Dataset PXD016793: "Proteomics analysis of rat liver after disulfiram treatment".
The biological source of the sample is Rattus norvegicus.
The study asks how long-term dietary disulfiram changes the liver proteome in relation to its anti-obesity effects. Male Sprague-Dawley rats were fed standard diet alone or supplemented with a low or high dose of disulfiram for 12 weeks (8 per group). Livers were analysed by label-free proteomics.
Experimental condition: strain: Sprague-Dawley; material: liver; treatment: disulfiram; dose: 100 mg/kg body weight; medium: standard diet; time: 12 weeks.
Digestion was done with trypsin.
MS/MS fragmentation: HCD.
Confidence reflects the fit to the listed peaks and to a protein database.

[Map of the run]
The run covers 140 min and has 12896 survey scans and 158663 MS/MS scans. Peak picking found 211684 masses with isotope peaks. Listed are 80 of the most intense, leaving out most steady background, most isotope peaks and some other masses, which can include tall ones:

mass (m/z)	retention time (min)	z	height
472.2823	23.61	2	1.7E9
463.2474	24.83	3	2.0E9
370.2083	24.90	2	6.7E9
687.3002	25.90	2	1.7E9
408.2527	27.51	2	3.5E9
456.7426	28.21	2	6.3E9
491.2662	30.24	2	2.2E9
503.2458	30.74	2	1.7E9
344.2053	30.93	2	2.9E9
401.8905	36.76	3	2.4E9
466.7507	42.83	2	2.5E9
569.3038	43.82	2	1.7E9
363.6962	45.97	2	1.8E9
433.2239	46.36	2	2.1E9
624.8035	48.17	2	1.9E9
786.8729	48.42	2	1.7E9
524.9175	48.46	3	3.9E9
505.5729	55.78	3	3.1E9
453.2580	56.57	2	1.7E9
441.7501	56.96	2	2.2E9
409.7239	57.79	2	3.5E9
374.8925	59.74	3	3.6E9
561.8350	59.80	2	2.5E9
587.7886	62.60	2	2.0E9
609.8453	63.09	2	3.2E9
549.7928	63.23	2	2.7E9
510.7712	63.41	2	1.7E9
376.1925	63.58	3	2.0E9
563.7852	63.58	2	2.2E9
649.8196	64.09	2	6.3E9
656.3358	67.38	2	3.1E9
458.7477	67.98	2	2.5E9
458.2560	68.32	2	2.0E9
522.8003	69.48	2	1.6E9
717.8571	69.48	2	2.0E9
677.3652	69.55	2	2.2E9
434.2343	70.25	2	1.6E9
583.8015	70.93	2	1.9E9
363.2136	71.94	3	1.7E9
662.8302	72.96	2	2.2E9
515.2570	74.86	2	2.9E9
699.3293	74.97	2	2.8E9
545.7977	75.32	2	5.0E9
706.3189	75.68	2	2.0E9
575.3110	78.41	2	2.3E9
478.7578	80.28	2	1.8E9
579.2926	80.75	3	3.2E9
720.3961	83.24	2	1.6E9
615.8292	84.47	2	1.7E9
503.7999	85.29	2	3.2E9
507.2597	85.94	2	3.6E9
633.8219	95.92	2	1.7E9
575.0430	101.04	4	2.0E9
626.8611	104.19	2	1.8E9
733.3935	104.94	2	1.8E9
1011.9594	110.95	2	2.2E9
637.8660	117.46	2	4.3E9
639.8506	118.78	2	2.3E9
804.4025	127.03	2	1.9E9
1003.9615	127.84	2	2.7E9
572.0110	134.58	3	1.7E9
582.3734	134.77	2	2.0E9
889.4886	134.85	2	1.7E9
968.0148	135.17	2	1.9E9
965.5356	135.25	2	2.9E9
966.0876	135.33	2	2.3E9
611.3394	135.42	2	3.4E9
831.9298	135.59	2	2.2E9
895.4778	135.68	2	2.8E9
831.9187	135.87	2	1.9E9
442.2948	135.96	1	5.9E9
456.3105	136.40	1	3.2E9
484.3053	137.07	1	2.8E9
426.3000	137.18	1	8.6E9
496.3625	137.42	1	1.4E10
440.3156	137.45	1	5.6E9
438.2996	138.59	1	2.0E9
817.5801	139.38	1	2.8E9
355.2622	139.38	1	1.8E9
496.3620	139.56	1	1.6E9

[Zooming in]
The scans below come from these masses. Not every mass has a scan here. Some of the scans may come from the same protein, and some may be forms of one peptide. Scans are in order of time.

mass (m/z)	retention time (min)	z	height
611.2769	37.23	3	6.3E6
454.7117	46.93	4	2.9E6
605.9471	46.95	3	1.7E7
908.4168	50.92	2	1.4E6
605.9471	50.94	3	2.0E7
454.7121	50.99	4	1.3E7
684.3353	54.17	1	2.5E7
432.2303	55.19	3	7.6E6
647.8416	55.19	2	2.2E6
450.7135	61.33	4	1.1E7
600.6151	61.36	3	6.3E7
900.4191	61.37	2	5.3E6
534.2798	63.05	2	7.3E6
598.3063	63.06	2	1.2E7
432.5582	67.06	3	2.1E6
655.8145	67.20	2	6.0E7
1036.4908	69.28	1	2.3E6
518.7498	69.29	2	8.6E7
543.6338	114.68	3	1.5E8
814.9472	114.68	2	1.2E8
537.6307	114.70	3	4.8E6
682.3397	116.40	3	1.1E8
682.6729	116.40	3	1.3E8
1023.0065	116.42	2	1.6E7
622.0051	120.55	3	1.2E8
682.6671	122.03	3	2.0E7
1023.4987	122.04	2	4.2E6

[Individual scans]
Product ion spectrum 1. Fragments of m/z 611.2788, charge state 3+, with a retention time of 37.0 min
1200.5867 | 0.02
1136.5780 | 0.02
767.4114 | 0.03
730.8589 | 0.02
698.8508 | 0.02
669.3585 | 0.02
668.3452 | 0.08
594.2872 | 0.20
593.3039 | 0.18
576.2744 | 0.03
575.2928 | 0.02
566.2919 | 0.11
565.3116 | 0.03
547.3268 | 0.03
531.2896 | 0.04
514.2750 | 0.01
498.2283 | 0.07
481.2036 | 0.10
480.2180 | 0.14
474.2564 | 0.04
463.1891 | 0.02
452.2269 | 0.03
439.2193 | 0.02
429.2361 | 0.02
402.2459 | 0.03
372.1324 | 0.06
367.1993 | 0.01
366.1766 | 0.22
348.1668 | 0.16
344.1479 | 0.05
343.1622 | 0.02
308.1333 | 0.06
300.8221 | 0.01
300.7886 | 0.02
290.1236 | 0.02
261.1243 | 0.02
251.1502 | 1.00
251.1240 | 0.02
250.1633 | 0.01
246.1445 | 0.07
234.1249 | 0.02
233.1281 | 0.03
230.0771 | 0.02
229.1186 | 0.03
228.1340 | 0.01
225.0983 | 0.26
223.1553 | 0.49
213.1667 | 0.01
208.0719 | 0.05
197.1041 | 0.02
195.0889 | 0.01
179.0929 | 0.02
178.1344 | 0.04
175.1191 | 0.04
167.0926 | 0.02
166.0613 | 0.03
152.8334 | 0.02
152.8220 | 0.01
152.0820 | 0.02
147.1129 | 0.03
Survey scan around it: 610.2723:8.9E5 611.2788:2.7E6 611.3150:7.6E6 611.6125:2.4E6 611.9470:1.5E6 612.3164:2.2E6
Potential peptides: {"SHM[Oxidation]PYTNAM[Oxidation]VHEVQR": "90%"}
Peak annotations:
mz,ion
175.1191,y1
402.2459,y3
531.2896,y4
668.3452,y5
767.4114,y6
1200.5867,y10
730.8589,y12++
225.0983,b2
372.1324,b3
1136.5780,y10-CH4SO
698.8508,y12-CH4SO++
308.1333,b3-CH4SO
197.1041,a2

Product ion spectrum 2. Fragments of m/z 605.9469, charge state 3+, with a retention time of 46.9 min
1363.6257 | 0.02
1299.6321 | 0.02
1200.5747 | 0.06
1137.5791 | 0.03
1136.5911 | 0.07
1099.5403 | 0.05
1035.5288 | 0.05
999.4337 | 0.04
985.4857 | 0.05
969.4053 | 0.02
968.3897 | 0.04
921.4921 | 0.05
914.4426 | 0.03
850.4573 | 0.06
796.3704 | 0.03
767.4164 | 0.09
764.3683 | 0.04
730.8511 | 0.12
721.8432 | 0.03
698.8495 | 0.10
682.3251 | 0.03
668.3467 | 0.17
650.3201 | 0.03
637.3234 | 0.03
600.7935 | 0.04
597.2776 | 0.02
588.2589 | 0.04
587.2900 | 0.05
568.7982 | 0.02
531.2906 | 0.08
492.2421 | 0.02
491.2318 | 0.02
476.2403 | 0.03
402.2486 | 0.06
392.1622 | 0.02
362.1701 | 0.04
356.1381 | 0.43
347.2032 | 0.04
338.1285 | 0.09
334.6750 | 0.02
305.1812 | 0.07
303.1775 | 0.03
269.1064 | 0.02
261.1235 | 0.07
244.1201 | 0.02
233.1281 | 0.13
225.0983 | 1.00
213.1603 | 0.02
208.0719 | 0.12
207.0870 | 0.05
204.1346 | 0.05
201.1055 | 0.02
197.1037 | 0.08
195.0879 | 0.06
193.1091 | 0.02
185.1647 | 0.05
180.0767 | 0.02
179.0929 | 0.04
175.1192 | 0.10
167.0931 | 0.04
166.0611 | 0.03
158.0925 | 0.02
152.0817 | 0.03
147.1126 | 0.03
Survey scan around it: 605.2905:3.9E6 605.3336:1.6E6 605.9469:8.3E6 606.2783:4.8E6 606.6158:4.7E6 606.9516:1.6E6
Relative to scan 1, the neutral mass is about 16.00 Da lighter. Recurring here: scan 1's b2, y1, y3, y4, y5, y6, y10 and y12++. Moved by the same mass: scan 1's b3 to 356.1381.
Potential peptides: {"SHMPYTNAM[Oxidation]VHEVQR": "99%"}
Peak annotations:
mz,ion
175.1192,y1
303.1775,y2
402.2486,y3
531.2906,y4
668.3467,y5
334.6750,y5++
767.4164,y6
914.4426,y7
985.4857,y8
1099.5403,y9
1200.5747,y10
600.7935,y10++
682.3251,y11++
730.8511,y12++
796.3704,y13++
225.0983,b2
356.1381,b3
158.0925,y1-NH3
850.4573,y7-CH4SO
921.4921,y8-CH4SO
1035.5288,y9-CH4SO
568.7982,y10-CH4SO++
698.8495,y12-CH4SO++
721.8432,y12-H2O++
764.3683,y13-CH4SO++
207.0870,b2-H2O
338.1285,b3-H2O
197.1037,a2
233.1281,internal PY-CO
261.1235,internal PY
269.1064,internal HM
362.1701,internal PYT
392.1622,internal MPY

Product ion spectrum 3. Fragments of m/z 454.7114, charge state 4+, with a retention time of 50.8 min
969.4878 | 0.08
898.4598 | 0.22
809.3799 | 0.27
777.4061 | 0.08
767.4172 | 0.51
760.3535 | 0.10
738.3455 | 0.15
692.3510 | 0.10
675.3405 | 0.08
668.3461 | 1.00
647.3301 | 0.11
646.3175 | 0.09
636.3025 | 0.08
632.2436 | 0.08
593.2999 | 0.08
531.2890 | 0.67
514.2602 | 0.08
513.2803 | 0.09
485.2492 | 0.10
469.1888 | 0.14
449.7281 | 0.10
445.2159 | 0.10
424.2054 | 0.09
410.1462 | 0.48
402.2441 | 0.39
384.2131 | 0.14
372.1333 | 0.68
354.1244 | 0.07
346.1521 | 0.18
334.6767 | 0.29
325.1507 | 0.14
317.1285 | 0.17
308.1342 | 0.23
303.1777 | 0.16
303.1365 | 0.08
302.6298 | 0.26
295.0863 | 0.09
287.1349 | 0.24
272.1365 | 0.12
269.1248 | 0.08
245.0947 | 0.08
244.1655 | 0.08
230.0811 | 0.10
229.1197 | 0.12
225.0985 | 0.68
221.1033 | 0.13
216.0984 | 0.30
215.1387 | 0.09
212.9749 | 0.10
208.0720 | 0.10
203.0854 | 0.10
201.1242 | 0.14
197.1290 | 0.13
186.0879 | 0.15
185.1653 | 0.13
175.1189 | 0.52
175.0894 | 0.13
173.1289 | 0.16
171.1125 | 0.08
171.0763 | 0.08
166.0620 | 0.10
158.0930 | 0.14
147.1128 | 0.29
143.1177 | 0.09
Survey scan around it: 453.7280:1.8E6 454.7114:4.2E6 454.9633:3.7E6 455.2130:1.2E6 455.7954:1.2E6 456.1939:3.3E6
Same neutral mass as scan 2, at another charge, but 4 min later. A modification may sit on another residue here, which would move the fragments between the two sites. Recurring here: that scan's b2, y1, y2, y3, y4, y5, y5++ and y6.
Potential peptides: {"SHM[Oxidation]PYTNAMVHEVQR": "99%"}
Peak annotations:
mz,ion
175.1189,y1
303.1777,y2
402.2441,y3
531.2890,y4
668.3461,y5
334.6767,y5++
767.4172,y6
384.2131,y6++
898.4598,y7
449.7281,y7++
969.4878,y8
485.2492,y8++
225.0985,b2
372.1333,b3
469.1888,b4
632.2436,b5
158.0930,y1-NH3
513.2803,y4-H2O
514.2602,y4-NH3
308.1342,b3-CH4SO
354.1244,b3-H2O
175.0894,internal AM-CO
186.0879,internal NA
201.1242,internal EV-CO
203.0854,internal AM
216.0984,internal TN
229.1197,internal EV
245.0947,internal M[Oxidation]P
269.1248,internal TNA-H2O
287.1349,internal TNA
317.1285,internal NAM

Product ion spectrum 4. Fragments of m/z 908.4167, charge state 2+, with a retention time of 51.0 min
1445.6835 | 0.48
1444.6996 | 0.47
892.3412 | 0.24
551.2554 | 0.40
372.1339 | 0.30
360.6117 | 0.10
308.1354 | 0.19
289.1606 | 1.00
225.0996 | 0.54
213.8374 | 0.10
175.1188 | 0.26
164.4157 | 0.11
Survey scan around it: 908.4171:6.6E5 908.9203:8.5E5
The same neutral mass as scan 3, in a different charge state and at about the same time. Shared peaks include that scan's b2, b3 and y1.
Potential peptides: {"SHM[Oxidation]PYTNAMVHEVQR": "60%", "something unlisted": "40%"}
Peak annotations:
mz,ion
175.1188,y1
1444.6996,y12
225.0996,b2
372.1339,b3
308.1354,b3-CH4SO

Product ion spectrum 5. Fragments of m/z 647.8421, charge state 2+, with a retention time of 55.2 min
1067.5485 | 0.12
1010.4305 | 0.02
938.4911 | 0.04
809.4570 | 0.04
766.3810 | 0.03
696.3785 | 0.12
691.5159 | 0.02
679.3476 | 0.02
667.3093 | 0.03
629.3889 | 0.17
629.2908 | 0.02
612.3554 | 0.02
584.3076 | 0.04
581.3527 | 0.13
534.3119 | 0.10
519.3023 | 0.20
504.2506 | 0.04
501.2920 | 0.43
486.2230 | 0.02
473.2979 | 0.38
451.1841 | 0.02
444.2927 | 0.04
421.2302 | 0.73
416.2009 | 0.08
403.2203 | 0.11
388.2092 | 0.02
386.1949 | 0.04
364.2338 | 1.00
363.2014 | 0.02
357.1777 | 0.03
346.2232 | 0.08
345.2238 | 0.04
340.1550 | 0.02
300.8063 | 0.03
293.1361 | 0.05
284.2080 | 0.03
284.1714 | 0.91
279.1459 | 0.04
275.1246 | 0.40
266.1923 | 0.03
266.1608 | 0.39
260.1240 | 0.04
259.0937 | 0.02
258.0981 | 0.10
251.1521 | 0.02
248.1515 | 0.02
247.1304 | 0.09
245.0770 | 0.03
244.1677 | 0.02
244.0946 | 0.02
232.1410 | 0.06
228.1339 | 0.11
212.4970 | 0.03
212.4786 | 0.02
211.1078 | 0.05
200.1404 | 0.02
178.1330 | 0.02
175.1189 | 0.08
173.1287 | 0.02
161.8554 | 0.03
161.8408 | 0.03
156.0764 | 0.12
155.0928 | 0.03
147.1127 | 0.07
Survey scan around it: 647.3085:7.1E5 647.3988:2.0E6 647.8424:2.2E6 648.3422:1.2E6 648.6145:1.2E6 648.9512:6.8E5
Potential peptides: {"VQEEIDHVIGR": "90%"}
Peak annotations:
mz,ion
175.1189,y1
232.1410,y2
345.2238,y3
444.2927,y4
581.3527,y5
696.3785,y6
809.4570,y7
1067.5485,y9
228.1339,b2
357.1777,b3
486.2230,b4
679.3476,y6-NH3
211.1078,b2-NH3
340.1550,b3-NH3
200.1404,a2

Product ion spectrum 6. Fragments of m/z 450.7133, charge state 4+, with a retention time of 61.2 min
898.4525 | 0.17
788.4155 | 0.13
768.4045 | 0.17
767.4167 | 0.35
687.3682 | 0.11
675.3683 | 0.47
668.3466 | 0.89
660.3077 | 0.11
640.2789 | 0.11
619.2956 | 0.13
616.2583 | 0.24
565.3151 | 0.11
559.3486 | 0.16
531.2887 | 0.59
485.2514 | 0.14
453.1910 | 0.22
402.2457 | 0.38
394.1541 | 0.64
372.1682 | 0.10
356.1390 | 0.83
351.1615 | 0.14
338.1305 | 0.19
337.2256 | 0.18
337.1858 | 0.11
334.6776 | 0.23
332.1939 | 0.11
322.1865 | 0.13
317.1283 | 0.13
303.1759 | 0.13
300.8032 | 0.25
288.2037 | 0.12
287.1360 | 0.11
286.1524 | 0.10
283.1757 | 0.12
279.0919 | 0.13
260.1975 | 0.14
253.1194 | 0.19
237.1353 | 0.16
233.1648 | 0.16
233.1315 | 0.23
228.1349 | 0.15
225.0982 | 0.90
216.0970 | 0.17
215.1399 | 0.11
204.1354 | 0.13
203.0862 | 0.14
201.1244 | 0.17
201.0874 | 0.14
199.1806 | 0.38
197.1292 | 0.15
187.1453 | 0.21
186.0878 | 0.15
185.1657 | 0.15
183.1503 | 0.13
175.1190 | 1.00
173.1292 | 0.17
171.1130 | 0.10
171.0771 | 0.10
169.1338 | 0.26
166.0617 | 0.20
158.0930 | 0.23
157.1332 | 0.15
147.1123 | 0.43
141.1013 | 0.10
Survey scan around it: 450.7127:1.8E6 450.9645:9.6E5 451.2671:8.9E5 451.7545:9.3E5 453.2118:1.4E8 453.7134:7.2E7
Relative to scan 3, this peptide measures about 15.99 Da lighter. Shared peaks include that scan's y2, y3, y4, y5, y5++, y6, y7 and y8++. Shifted by that mass: scan 3's b3 to 356.1390, b4 to 453.1910, b5 to 616.2583.
Potential peptides: {"SHMPYTNAMVHEVQR": "99%"}
Peak annotations:
mz,ion
175.1190,y1
303.1759,y2
402.2457,y3
531.2887,y4
668.3466,y5
334.6776,y5++
767.4167,y6
898.4525,y7
485.2514,y8++
225.0982,b2
356.1390,b3
453.1910,b4
616.2583,b5
158.0930,y1-NH3
286.1524,y2-NH3
338.1305,b3-H2O
186.0878,internal NA
203.0862,internal AM
216.0970,internal TN
228.1349,internal VQ
237.1353,internal VH
287.1360,internal TNA
317.1283,internal NAM

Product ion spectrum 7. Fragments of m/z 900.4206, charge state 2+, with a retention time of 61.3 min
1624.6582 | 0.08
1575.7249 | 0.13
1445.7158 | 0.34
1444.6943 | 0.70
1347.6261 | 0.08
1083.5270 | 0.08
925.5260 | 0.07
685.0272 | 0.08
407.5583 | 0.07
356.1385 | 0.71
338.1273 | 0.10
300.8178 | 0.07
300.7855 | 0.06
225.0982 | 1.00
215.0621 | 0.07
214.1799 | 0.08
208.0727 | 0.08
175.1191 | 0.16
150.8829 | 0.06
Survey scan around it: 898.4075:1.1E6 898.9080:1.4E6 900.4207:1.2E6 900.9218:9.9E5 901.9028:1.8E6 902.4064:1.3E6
The same neutral mass as scan 6, in a different charge state and at about the same time. Shared peaks include that scan's b2, b3 and y1.
Potential peptides: {"SHMPYTNAMVHEVQR": "90%"}
Peak annotations:
mz,ion
175.1191,y1
1083.5270,y9
1347.6261,y11
1444.6943,y12
1575.7249,y13
225.0982,b2
356.1385,b3
338.1273,b3-H2O

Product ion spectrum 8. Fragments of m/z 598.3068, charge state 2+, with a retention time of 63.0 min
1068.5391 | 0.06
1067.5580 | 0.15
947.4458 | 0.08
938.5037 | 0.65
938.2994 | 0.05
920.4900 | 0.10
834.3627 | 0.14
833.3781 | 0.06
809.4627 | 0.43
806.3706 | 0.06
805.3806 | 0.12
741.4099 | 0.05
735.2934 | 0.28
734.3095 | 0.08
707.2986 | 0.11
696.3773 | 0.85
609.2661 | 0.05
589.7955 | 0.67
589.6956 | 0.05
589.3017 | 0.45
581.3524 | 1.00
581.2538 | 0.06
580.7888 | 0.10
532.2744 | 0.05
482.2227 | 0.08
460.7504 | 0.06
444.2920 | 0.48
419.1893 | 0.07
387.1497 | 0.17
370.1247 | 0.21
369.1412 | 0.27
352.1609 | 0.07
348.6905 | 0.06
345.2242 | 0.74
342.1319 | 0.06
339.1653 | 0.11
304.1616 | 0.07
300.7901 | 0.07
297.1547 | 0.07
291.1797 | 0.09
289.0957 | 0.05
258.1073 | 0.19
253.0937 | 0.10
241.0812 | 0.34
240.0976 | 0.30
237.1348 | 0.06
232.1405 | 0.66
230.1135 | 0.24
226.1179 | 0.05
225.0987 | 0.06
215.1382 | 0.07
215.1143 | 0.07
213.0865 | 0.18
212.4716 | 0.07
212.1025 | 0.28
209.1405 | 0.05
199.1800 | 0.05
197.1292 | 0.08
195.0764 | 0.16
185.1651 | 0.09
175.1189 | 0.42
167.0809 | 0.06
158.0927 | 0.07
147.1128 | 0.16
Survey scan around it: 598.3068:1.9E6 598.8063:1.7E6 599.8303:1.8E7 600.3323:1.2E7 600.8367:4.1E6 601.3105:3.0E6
Compared with scan 5, this peptide measures about 99.07 Da lighter. Recurring here: scan 5's y1, y2, y3, y4, y5, y6 and y7. Shifted by that mass: scan 5's b3 to 258.1073 (b2 here), b4 to 387.1497 (b3 here).
Potential peptides: {"QEEIDHVIGR": "99%"}
Peak annotations:
mz,ion
175.1189,y1
232.1405,y2
345.2242,y3
444.2920,y4
581.3524,y5
291.1797,y5++
696.3773,y6
348.6905,y6++
809.4627,y7
938.5037,y8
258.1073,b2
387.1497,b3
158.0927,y1-NH3
215.1143,y2-NH3
920.4900,y8-H2O
460.7504,y8-H2O++
240.0976,b2-H2O
241.0812,b2-NH3
369.1412,b3-H2O
370.1247,b3-NH3
482.2227,b4-H2O
734.3095,b6-H2O
735.2934,b6-NH3
833.3781,b7-H2O
834.3627,b7-NH3
947.4458,b8-NH3
230.1135,a2
589.3017,p-H2O++
589.7955,p-NH3++
209.1405,internal HV-CO
225.0987,internal DH-CO
237.1348,internal HV
253.0937,internal DH
352.1609,internal DHV

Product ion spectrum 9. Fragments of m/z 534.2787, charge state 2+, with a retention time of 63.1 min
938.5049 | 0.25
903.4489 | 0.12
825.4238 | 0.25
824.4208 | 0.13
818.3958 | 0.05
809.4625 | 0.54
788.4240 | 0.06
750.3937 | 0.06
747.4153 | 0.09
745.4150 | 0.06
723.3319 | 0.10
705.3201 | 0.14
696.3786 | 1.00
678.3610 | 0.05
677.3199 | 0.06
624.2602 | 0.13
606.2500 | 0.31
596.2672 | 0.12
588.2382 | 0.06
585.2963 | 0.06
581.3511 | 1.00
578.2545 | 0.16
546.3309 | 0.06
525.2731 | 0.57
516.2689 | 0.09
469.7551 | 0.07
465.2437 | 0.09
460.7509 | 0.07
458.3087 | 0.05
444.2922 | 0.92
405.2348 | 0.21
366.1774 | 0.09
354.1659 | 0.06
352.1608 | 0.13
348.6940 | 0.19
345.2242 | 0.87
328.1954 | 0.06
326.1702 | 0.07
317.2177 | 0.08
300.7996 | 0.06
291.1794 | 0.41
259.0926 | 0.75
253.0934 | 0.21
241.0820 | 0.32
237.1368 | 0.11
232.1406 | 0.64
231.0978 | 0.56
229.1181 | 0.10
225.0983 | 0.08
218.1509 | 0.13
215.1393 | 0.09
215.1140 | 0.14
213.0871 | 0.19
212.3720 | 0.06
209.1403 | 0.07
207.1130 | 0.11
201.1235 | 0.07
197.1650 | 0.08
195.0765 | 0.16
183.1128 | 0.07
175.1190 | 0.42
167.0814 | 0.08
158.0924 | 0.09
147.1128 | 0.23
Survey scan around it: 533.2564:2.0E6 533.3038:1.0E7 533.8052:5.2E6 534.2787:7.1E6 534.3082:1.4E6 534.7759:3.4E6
Relative to scan 8, this peptide measures about 128.06 Da lighter. The two peak together, so the shorter may have broken off the longer in the ion source. Shared peaks include that scan's y3, y4, y5, y5++, y6, y6++, y7 and y8. Shifted by that mass: that scan's b3 to 259.0926 (b2 here).
Potential peptides: {"EEIDHVIGR": "99%"}
Peak annotations:
mz,ion
175.1190,y1
232.1406,y2
345.2242,y3
444.2922,y4
581.3511,y5
291.1794,y5++
696.3786,y6
348.6940,y6++
809.4625,y7
405.2348,y7++
938.5049,y8
469.7551,y8++
259.0926,b2
624.2602,b5
723.3319,b6
158.0924,y1-NH3
215.1140,y2-NH3
328.1954,y3-NH3
678.3610,y6-H2O
460.7509,y8-H2O++
241.0820,b2-H2O
354.1659,b3-H2O
606.2500,b5-H2O
705.3201,b6-H2O
231.0978,a2
596.2672,a5
525.2731,p-H2O++
201.1235,internal ID-CO
209.1403,internal HV-CO
225.0983,internal DH-CO
229.1181,internal ID
237.1368,internal HV
253.0934,internal DH
352.1608,internal DHV
366.1774,internal IDH
465.2437,internal IDHV

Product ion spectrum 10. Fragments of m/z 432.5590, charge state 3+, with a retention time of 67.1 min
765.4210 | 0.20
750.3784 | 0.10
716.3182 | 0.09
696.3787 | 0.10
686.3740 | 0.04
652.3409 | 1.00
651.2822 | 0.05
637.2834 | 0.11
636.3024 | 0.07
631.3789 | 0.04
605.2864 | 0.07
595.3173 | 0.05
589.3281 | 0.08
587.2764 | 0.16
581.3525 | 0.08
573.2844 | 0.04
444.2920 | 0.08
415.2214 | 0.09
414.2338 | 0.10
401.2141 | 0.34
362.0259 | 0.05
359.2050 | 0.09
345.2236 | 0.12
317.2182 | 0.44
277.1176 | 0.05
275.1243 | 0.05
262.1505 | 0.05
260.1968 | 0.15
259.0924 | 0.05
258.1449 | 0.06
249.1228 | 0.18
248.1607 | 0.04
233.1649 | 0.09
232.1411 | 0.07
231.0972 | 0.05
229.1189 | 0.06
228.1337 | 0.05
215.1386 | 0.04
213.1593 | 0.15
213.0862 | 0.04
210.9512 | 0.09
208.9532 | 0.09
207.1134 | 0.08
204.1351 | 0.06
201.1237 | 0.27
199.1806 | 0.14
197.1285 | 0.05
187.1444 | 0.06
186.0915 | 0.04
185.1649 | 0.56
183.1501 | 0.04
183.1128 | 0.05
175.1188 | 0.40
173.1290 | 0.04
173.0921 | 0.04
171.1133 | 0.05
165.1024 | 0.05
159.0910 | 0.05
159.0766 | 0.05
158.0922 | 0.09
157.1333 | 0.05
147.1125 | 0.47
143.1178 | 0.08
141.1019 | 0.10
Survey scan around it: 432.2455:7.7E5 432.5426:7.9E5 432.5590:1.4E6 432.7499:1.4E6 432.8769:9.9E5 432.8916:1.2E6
Compared with scan 5, the neutral mass is about 0.99 Da heavier. The peaks in common include scan 5's y1, y2, y3, y4, y5 and y6. Shifted by that mass: that scan's b2 to 229.1189.
Potential peptides: {"VQ[Deamidated]EEIDHVIGR": "90%"}
Peak annotations:
mz,ion
175.1188,y1
232.1411,y2
345.2236,y3
444.2920,y4
581.3525,y5
696.3787,y6
229.1189,b2
158.0922,y1-NH3
201.1237,a2

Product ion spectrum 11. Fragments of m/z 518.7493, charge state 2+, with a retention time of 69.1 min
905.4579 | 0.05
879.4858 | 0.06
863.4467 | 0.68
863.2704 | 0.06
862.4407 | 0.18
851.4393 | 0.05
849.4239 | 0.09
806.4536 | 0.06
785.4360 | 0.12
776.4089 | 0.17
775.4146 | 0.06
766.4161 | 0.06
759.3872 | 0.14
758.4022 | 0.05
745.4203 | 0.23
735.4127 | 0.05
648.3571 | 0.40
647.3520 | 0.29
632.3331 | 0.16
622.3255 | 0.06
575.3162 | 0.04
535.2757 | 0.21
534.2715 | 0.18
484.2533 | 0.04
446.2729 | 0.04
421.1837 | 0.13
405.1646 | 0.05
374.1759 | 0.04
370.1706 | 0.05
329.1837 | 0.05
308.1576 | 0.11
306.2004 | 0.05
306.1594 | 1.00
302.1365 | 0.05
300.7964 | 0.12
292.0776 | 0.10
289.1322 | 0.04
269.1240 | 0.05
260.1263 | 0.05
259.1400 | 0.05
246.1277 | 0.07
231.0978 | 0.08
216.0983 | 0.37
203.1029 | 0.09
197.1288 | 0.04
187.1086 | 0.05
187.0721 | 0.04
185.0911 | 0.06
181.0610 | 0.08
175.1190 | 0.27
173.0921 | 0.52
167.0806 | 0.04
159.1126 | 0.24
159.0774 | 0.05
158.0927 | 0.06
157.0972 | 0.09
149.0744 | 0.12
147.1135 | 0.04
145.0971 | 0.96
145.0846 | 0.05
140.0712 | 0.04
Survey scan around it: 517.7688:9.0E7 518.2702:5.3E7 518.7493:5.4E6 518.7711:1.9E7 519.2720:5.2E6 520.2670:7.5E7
Potential peptides: {"MC[Carbamidomethyl]LGESLAR": "90%"}
Peak annotations:
mz,ion
175.1190,y1
446.2729,y4
575.3162,y5
632.3331,y6
745.4203,y7
905.4579,y8
292.0776,b2
405.1646,b3
158.0927,y1-NH3
308.1576,y6-NH3++

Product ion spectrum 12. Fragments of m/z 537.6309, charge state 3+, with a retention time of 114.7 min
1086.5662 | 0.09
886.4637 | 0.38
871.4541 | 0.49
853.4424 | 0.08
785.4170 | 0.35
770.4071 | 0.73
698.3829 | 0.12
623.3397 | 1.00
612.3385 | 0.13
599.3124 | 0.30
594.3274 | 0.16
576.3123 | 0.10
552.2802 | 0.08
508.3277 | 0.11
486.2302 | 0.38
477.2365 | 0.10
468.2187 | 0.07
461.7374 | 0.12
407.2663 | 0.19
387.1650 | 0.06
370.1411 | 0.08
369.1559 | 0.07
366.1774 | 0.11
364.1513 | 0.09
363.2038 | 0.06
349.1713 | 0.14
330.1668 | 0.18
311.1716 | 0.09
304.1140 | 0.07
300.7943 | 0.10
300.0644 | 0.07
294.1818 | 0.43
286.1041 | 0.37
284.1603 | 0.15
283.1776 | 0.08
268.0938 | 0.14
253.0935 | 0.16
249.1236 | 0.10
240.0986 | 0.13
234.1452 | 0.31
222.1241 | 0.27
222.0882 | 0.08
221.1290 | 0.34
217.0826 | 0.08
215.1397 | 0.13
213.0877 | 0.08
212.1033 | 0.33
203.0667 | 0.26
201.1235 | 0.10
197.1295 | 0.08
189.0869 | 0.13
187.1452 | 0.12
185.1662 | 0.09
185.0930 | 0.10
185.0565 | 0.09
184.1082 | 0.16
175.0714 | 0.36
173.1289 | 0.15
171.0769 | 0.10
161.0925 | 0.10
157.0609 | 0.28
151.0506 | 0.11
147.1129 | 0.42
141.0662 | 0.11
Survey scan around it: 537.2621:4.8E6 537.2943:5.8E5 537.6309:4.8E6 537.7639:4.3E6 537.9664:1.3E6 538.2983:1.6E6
Potential peptides: {"GT[Dehydrated]AVLTSLTSVLHDSK": "65%", "GTAVLT[Dehydrated]SLTSVLHDSK": "15%", "something unlisted": "20%"}
The fragments leave the site open.
Peak annotations, taking the likeliest candidate:
mz,ion
147.1129,y1
234.1452,y2
349.1713,y3
486.2302,y4
599.3124,y5
698.3829,y6
785.4170,y7
886.4637,y8
141.0662,b2
212.1033,b3
311.1716,b4
612.3385,b7
468.2187,y4-H2O
184.1082,a3
283.1776,a4
366.1774,internal LHD

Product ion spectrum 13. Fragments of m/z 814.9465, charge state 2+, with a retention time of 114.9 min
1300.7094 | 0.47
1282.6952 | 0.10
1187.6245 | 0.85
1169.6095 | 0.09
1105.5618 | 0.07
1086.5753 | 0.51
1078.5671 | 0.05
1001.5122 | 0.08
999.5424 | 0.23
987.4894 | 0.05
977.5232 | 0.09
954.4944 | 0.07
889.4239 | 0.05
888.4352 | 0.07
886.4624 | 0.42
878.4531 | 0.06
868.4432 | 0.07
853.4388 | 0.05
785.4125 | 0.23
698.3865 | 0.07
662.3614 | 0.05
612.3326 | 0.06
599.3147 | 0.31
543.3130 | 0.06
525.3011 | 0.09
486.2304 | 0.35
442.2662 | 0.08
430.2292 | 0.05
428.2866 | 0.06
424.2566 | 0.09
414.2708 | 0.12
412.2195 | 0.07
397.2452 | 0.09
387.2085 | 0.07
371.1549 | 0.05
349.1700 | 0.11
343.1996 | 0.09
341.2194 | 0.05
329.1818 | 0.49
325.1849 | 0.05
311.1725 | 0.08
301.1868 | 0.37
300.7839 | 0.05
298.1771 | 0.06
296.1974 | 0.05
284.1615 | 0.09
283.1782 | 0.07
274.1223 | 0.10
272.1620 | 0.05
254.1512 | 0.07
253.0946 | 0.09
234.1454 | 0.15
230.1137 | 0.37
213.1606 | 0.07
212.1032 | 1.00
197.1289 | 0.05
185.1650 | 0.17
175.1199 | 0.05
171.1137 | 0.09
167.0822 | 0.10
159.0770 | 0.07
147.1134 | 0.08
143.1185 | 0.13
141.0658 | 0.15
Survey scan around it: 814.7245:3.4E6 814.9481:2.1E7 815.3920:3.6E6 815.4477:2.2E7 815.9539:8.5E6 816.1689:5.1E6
Potential peptides: {"GTAVLTSLTSVLHDSK": "99%"}
Peak annotations:
mz,ion
147.1134,y1
234.1454,y2
349.1700,y3
486.2304,y4
599.3147,y5
698.3865,y6
785.4125,y7
886.4624,y8
999.5424,y9
1086.5753,y10
1187.6245,y11
1300.7094,y12
159.0770,b2
230.1137,b3
329.1818,b4
442.2662,b5
543.3130,b6
1169.6095,y11-H2O
1282.6952,y12-H2O
141.0658,b2-H2O
212.1032,b3-H2O
311.1725,b4-H2O
424.2566,b5-H2O
525.3011,b6-H2O
612.3326,b7-H2O
301.1868,a4
414.2708,a5
143.1185,internal AV-CO
171.1137,internal AV
185.1650,internal VL-CO
213.1606,internal VL
253.0946,internal HD
254.1512,internal TAV-H2O
272.1620,internal TAV

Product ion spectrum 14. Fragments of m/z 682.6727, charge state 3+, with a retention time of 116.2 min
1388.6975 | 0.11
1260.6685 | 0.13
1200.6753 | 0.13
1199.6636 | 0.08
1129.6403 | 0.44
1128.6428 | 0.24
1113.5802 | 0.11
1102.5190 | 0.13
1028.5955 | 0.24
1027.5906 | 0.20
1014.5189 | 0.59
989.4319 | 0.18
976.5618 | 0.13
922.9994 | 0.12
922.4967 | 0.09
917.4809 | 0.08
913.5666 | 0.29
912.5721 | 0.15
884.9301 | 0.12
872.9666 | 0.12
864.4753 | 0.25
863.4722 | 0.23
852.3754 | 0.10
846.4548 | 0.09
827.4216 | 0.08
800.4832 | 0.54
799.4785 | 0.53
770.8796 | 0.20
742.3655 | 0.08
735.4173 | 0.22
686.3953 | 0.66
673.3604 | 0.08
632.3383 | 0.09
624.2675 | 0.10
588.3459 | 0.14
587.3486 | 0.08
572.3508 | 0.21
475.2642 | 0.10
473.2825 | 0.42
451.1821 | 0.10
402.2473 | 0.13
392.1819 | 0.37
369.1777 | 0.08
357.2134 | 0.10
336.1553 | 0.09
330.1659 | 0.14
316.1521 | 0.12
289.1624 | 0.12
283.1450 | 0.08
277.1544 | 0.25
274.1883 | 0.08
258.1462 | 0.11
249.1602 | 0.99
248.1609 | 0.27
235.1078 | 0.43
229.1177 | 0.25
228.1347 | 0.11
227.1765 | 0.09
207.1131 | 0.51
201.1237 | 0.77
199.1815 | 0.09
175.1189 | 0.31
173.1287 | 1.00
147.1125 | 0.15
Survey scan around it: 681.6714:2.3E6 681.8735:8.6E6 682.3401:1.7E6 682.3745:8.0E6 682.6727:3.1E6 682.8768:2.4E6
Potential peptides: {"YIDIGPNGLLHEVTC[Carbamidomethyl]DTK via the M+1 peak": "99%"}
Peak annotations:
mz,ion
147.1125,y1
248.1609,y2
624.2675,y5
852.3754,y7
989.4319,y8
1102.5190,y9
742.3655,y13++
770.8796,y14++
827.4216,y15++
884.9301,y16++
277.1544,b2
392.1819,b3
249.1602,a2
330.1659,internal EVT

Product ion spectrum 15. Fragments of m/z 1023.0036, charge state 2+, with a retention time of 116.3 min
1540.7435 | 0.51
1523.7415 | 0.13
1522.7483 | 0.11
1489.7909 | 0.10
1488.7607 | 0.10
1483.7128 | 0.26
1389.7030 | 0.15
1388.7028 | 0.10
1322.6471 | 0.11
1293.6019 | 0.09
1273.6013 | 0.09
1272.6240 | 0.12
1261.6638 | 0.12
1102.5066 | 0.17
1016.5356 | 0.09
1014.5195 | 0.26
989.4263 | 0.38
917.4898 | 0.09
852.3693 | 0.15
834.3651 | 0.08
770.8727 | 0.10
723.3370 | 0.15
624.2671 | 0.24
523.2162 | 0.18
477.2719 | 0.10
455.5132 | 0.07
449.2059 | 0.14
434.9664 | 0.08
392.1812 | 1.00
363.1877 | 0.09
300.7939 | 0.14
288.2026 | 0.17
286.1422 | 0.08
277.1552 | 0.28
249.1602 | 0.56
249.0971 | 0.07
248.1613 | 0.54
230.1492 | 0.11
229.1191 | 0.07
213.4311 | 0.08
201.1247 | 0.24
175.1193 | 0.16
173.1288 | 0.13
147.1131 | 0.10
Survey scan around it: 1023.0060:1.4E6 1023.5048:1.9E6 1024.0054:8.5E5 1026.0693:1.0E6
Potential peptides: {"YIDIGPNGLLHEVTC[Carbamidomethyl]DTK": "99%"}
Peak annotations:
mz,ion
147.1131,y1
248.1613,y2
363.1877,y3
523.2162,y4
624.2671,y5
723.3370,y6
852.3693,y7
989.4263,y8
1102.5066,y9
1272.6240,y11
1483.7128,y13
1540.7435,y14
770.8727,y14++
277.1552,b2
392.1812,b3
230.1492,y2-H2O
834.3651,y7-H2O
1522.7483,y14-H2O
1523.7415,y14-NH3
249.1602,a2
173.1288,internal VT-CO
201.1247,internal VT
229.1191,internal ID
286.1422,internal DIG

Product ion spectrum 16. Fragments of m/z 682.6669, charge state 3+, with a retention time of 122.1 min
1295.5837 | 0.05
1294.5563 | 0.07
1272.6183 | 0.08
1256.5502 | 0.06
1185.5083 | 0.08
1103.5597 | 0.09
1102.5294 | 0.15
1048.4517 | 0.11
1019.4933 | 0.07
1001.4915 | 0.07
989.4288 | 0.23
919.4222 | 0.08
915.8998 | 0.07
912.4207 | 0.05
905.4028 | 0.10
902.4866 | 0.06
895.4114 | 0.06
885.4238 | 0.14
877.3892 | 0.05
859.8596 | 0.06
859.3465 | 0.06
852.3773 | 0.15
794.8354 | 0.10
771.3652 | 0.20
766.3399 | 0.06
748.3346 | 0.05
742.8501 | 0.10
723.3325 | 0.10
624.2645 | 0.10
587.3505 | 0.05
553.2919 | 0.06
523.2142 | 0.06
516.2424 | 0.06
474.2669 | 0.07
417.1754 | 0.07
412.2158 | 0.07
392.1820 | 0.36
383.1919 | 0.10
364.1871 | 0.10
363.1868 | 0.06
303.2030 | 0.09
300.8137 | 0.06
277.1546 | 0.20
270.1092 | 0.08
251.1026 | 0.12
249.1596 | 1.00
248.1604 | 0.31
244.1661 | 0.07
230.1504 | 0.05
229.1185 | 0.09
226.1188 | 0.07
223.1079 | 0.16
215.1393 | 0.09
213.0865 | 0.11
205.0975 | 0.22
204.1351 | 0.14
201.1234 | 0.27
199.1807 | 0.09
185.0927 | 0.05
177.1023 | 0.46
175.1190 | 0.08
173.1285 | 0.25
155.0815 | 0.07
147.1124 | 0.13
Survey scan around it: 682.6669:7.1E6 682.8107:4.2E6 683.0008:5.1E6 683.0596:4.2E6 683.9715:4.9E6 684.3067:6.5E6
Compared with scan 15, this peptide measures about 0.99 Da heavier. The peaks in common include that scan's y3, y4, y5, y6, y7, y8, y9 and y11. Shifted by that mass, divided by the ion's charge: that scan's y14++ to 771.3652.
Potential peptides: {"YIDIGPN[Deamidated]GLLHEVTC[Carbamidomethyl]DTK": "95%"}
Peak annotations:
mz,ion
147.1124,y1
248.1604,y2
363.1868,y3
523.2142,y4
624.2645,y5
723.3325,y6
852.3773,y7
989.4288,y8
1102.5294,y9
1272.6183,y11
742.8501,y13++
771.3652,y14++
885.4238,y16++
277.1546,b2
392.1820,b3
230.1504,y2-H2O
249.1596,a2
364.1871,a3
155.0815,internal GP
173.1285,internal VT-CO
185.0927,internal PN[Deamidated]-CO
201.1234,internal VT
213.0865,internal PN[Deamidated]
229.1185,internal ID
270.1092,internal GPN[Deamidated]
383.1919,internal DIGP

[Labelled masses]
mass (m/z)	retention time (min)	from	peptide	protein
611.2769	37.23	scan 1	SHM[Oxidation]PYTNAM[Oxidation]VHEVQR	Cyp2c13
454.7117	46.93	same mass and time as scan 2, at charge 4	SHMPYTNAM[Oxidation]VHEVQR	Cyp2c13
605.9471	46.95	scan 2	SHMPYTNAM[Oxidation]VHEVQR	Cyp2c13
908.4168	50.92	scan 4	SHM[Oxidation]PYTNAMVHEVQR (uncertain)	Cyp2c13, if the peptide is right
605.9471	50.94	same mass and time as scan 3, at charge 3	SHM[Oxidation]PYTNAMVHEVQR	Cyp2c13
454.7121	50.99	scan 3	SHM[Oxidation]PYTNAMVHEVQR	Cyp2c13
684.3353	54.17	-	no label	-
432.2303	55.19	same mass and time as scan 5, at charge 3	VQEEIDHVIGR	Cyp2c13 (or a close relative)
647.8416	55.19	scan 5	VQEEIDHVIGR	Cyp2c13 (or a close relative)
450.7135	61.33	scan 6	SHMPYTNAMVHEVQR	Cyp2c13
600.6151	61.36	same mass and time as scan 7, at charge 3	SHMPYTNAMVHEVQR	Cyp2c13
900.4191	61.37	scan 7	SHMPYTNAMVHEVQR	Cyp2c13
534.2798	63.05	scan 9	EEIDHVIGR	Cyp2c13 (or a close relative)
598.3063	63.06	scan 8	QEEIDHVIGR	Cyp2c13 (or a close relative)
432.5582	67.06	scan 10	VQ[Deamidated]EEIDHVIGR	Cyp2c13 (or a close relative)
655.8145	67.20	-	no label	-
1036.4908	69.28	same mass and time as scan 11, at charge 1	MC[Carbamidomethyl]LGESLAR	Cyp2c13
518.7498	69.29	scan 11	MC[Carbamidomethyl]LGESLAR	Cyp2c13
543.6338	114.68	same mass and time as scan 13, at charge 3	GTAVLTSLTSVLHDSK	Cyp2c13
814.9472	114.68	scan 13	GTAVLTSLTSVLHDSK	Cyp2c13
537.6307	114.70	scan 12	GT[Dehydrated]AVLTSLTSVLHDSK (uncertain)	Cyp2c13, if the peptide is right
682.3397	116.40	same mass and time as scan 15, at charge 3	YIDIGPNGLLHEVTC[Carbamidomethyl]DTK	Cyp2c13
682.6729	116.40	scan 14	YIDIGPNGLLHEVTC[Carbamidomethyl]DTK via the M+1 peak	Cyp2c13
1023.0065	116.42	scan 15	YIDIGPNGLLHEVTC[Carbamidomethyl]DTK	Cyp2c13
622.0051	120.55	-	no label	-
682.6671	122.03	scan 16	YIDIGPN[Deamidated]GLLHEVTC[Carbamidomethyl]DTK	Cyp2c13
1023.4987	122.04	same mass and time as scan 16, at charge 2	YIDIGPN[Deamidated]GLLHEVTC[Carbamidomethyl]DTK	Cyp2c13

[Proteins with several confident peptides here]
- Scans 1, 2, 3, 5, 6, 7, 8, 9, 10, 11, 13, 14, 15 and 16: 7 peptides of Cytochrome P450 2C13, male-specific (Cyp2c13, P20814). These scans cover residues 323-333, 343-375, 384-399 and 434-442 of its 490 residues. 3 of the peptides could also come from a close relative. Scans 4 and 12 may belong here too.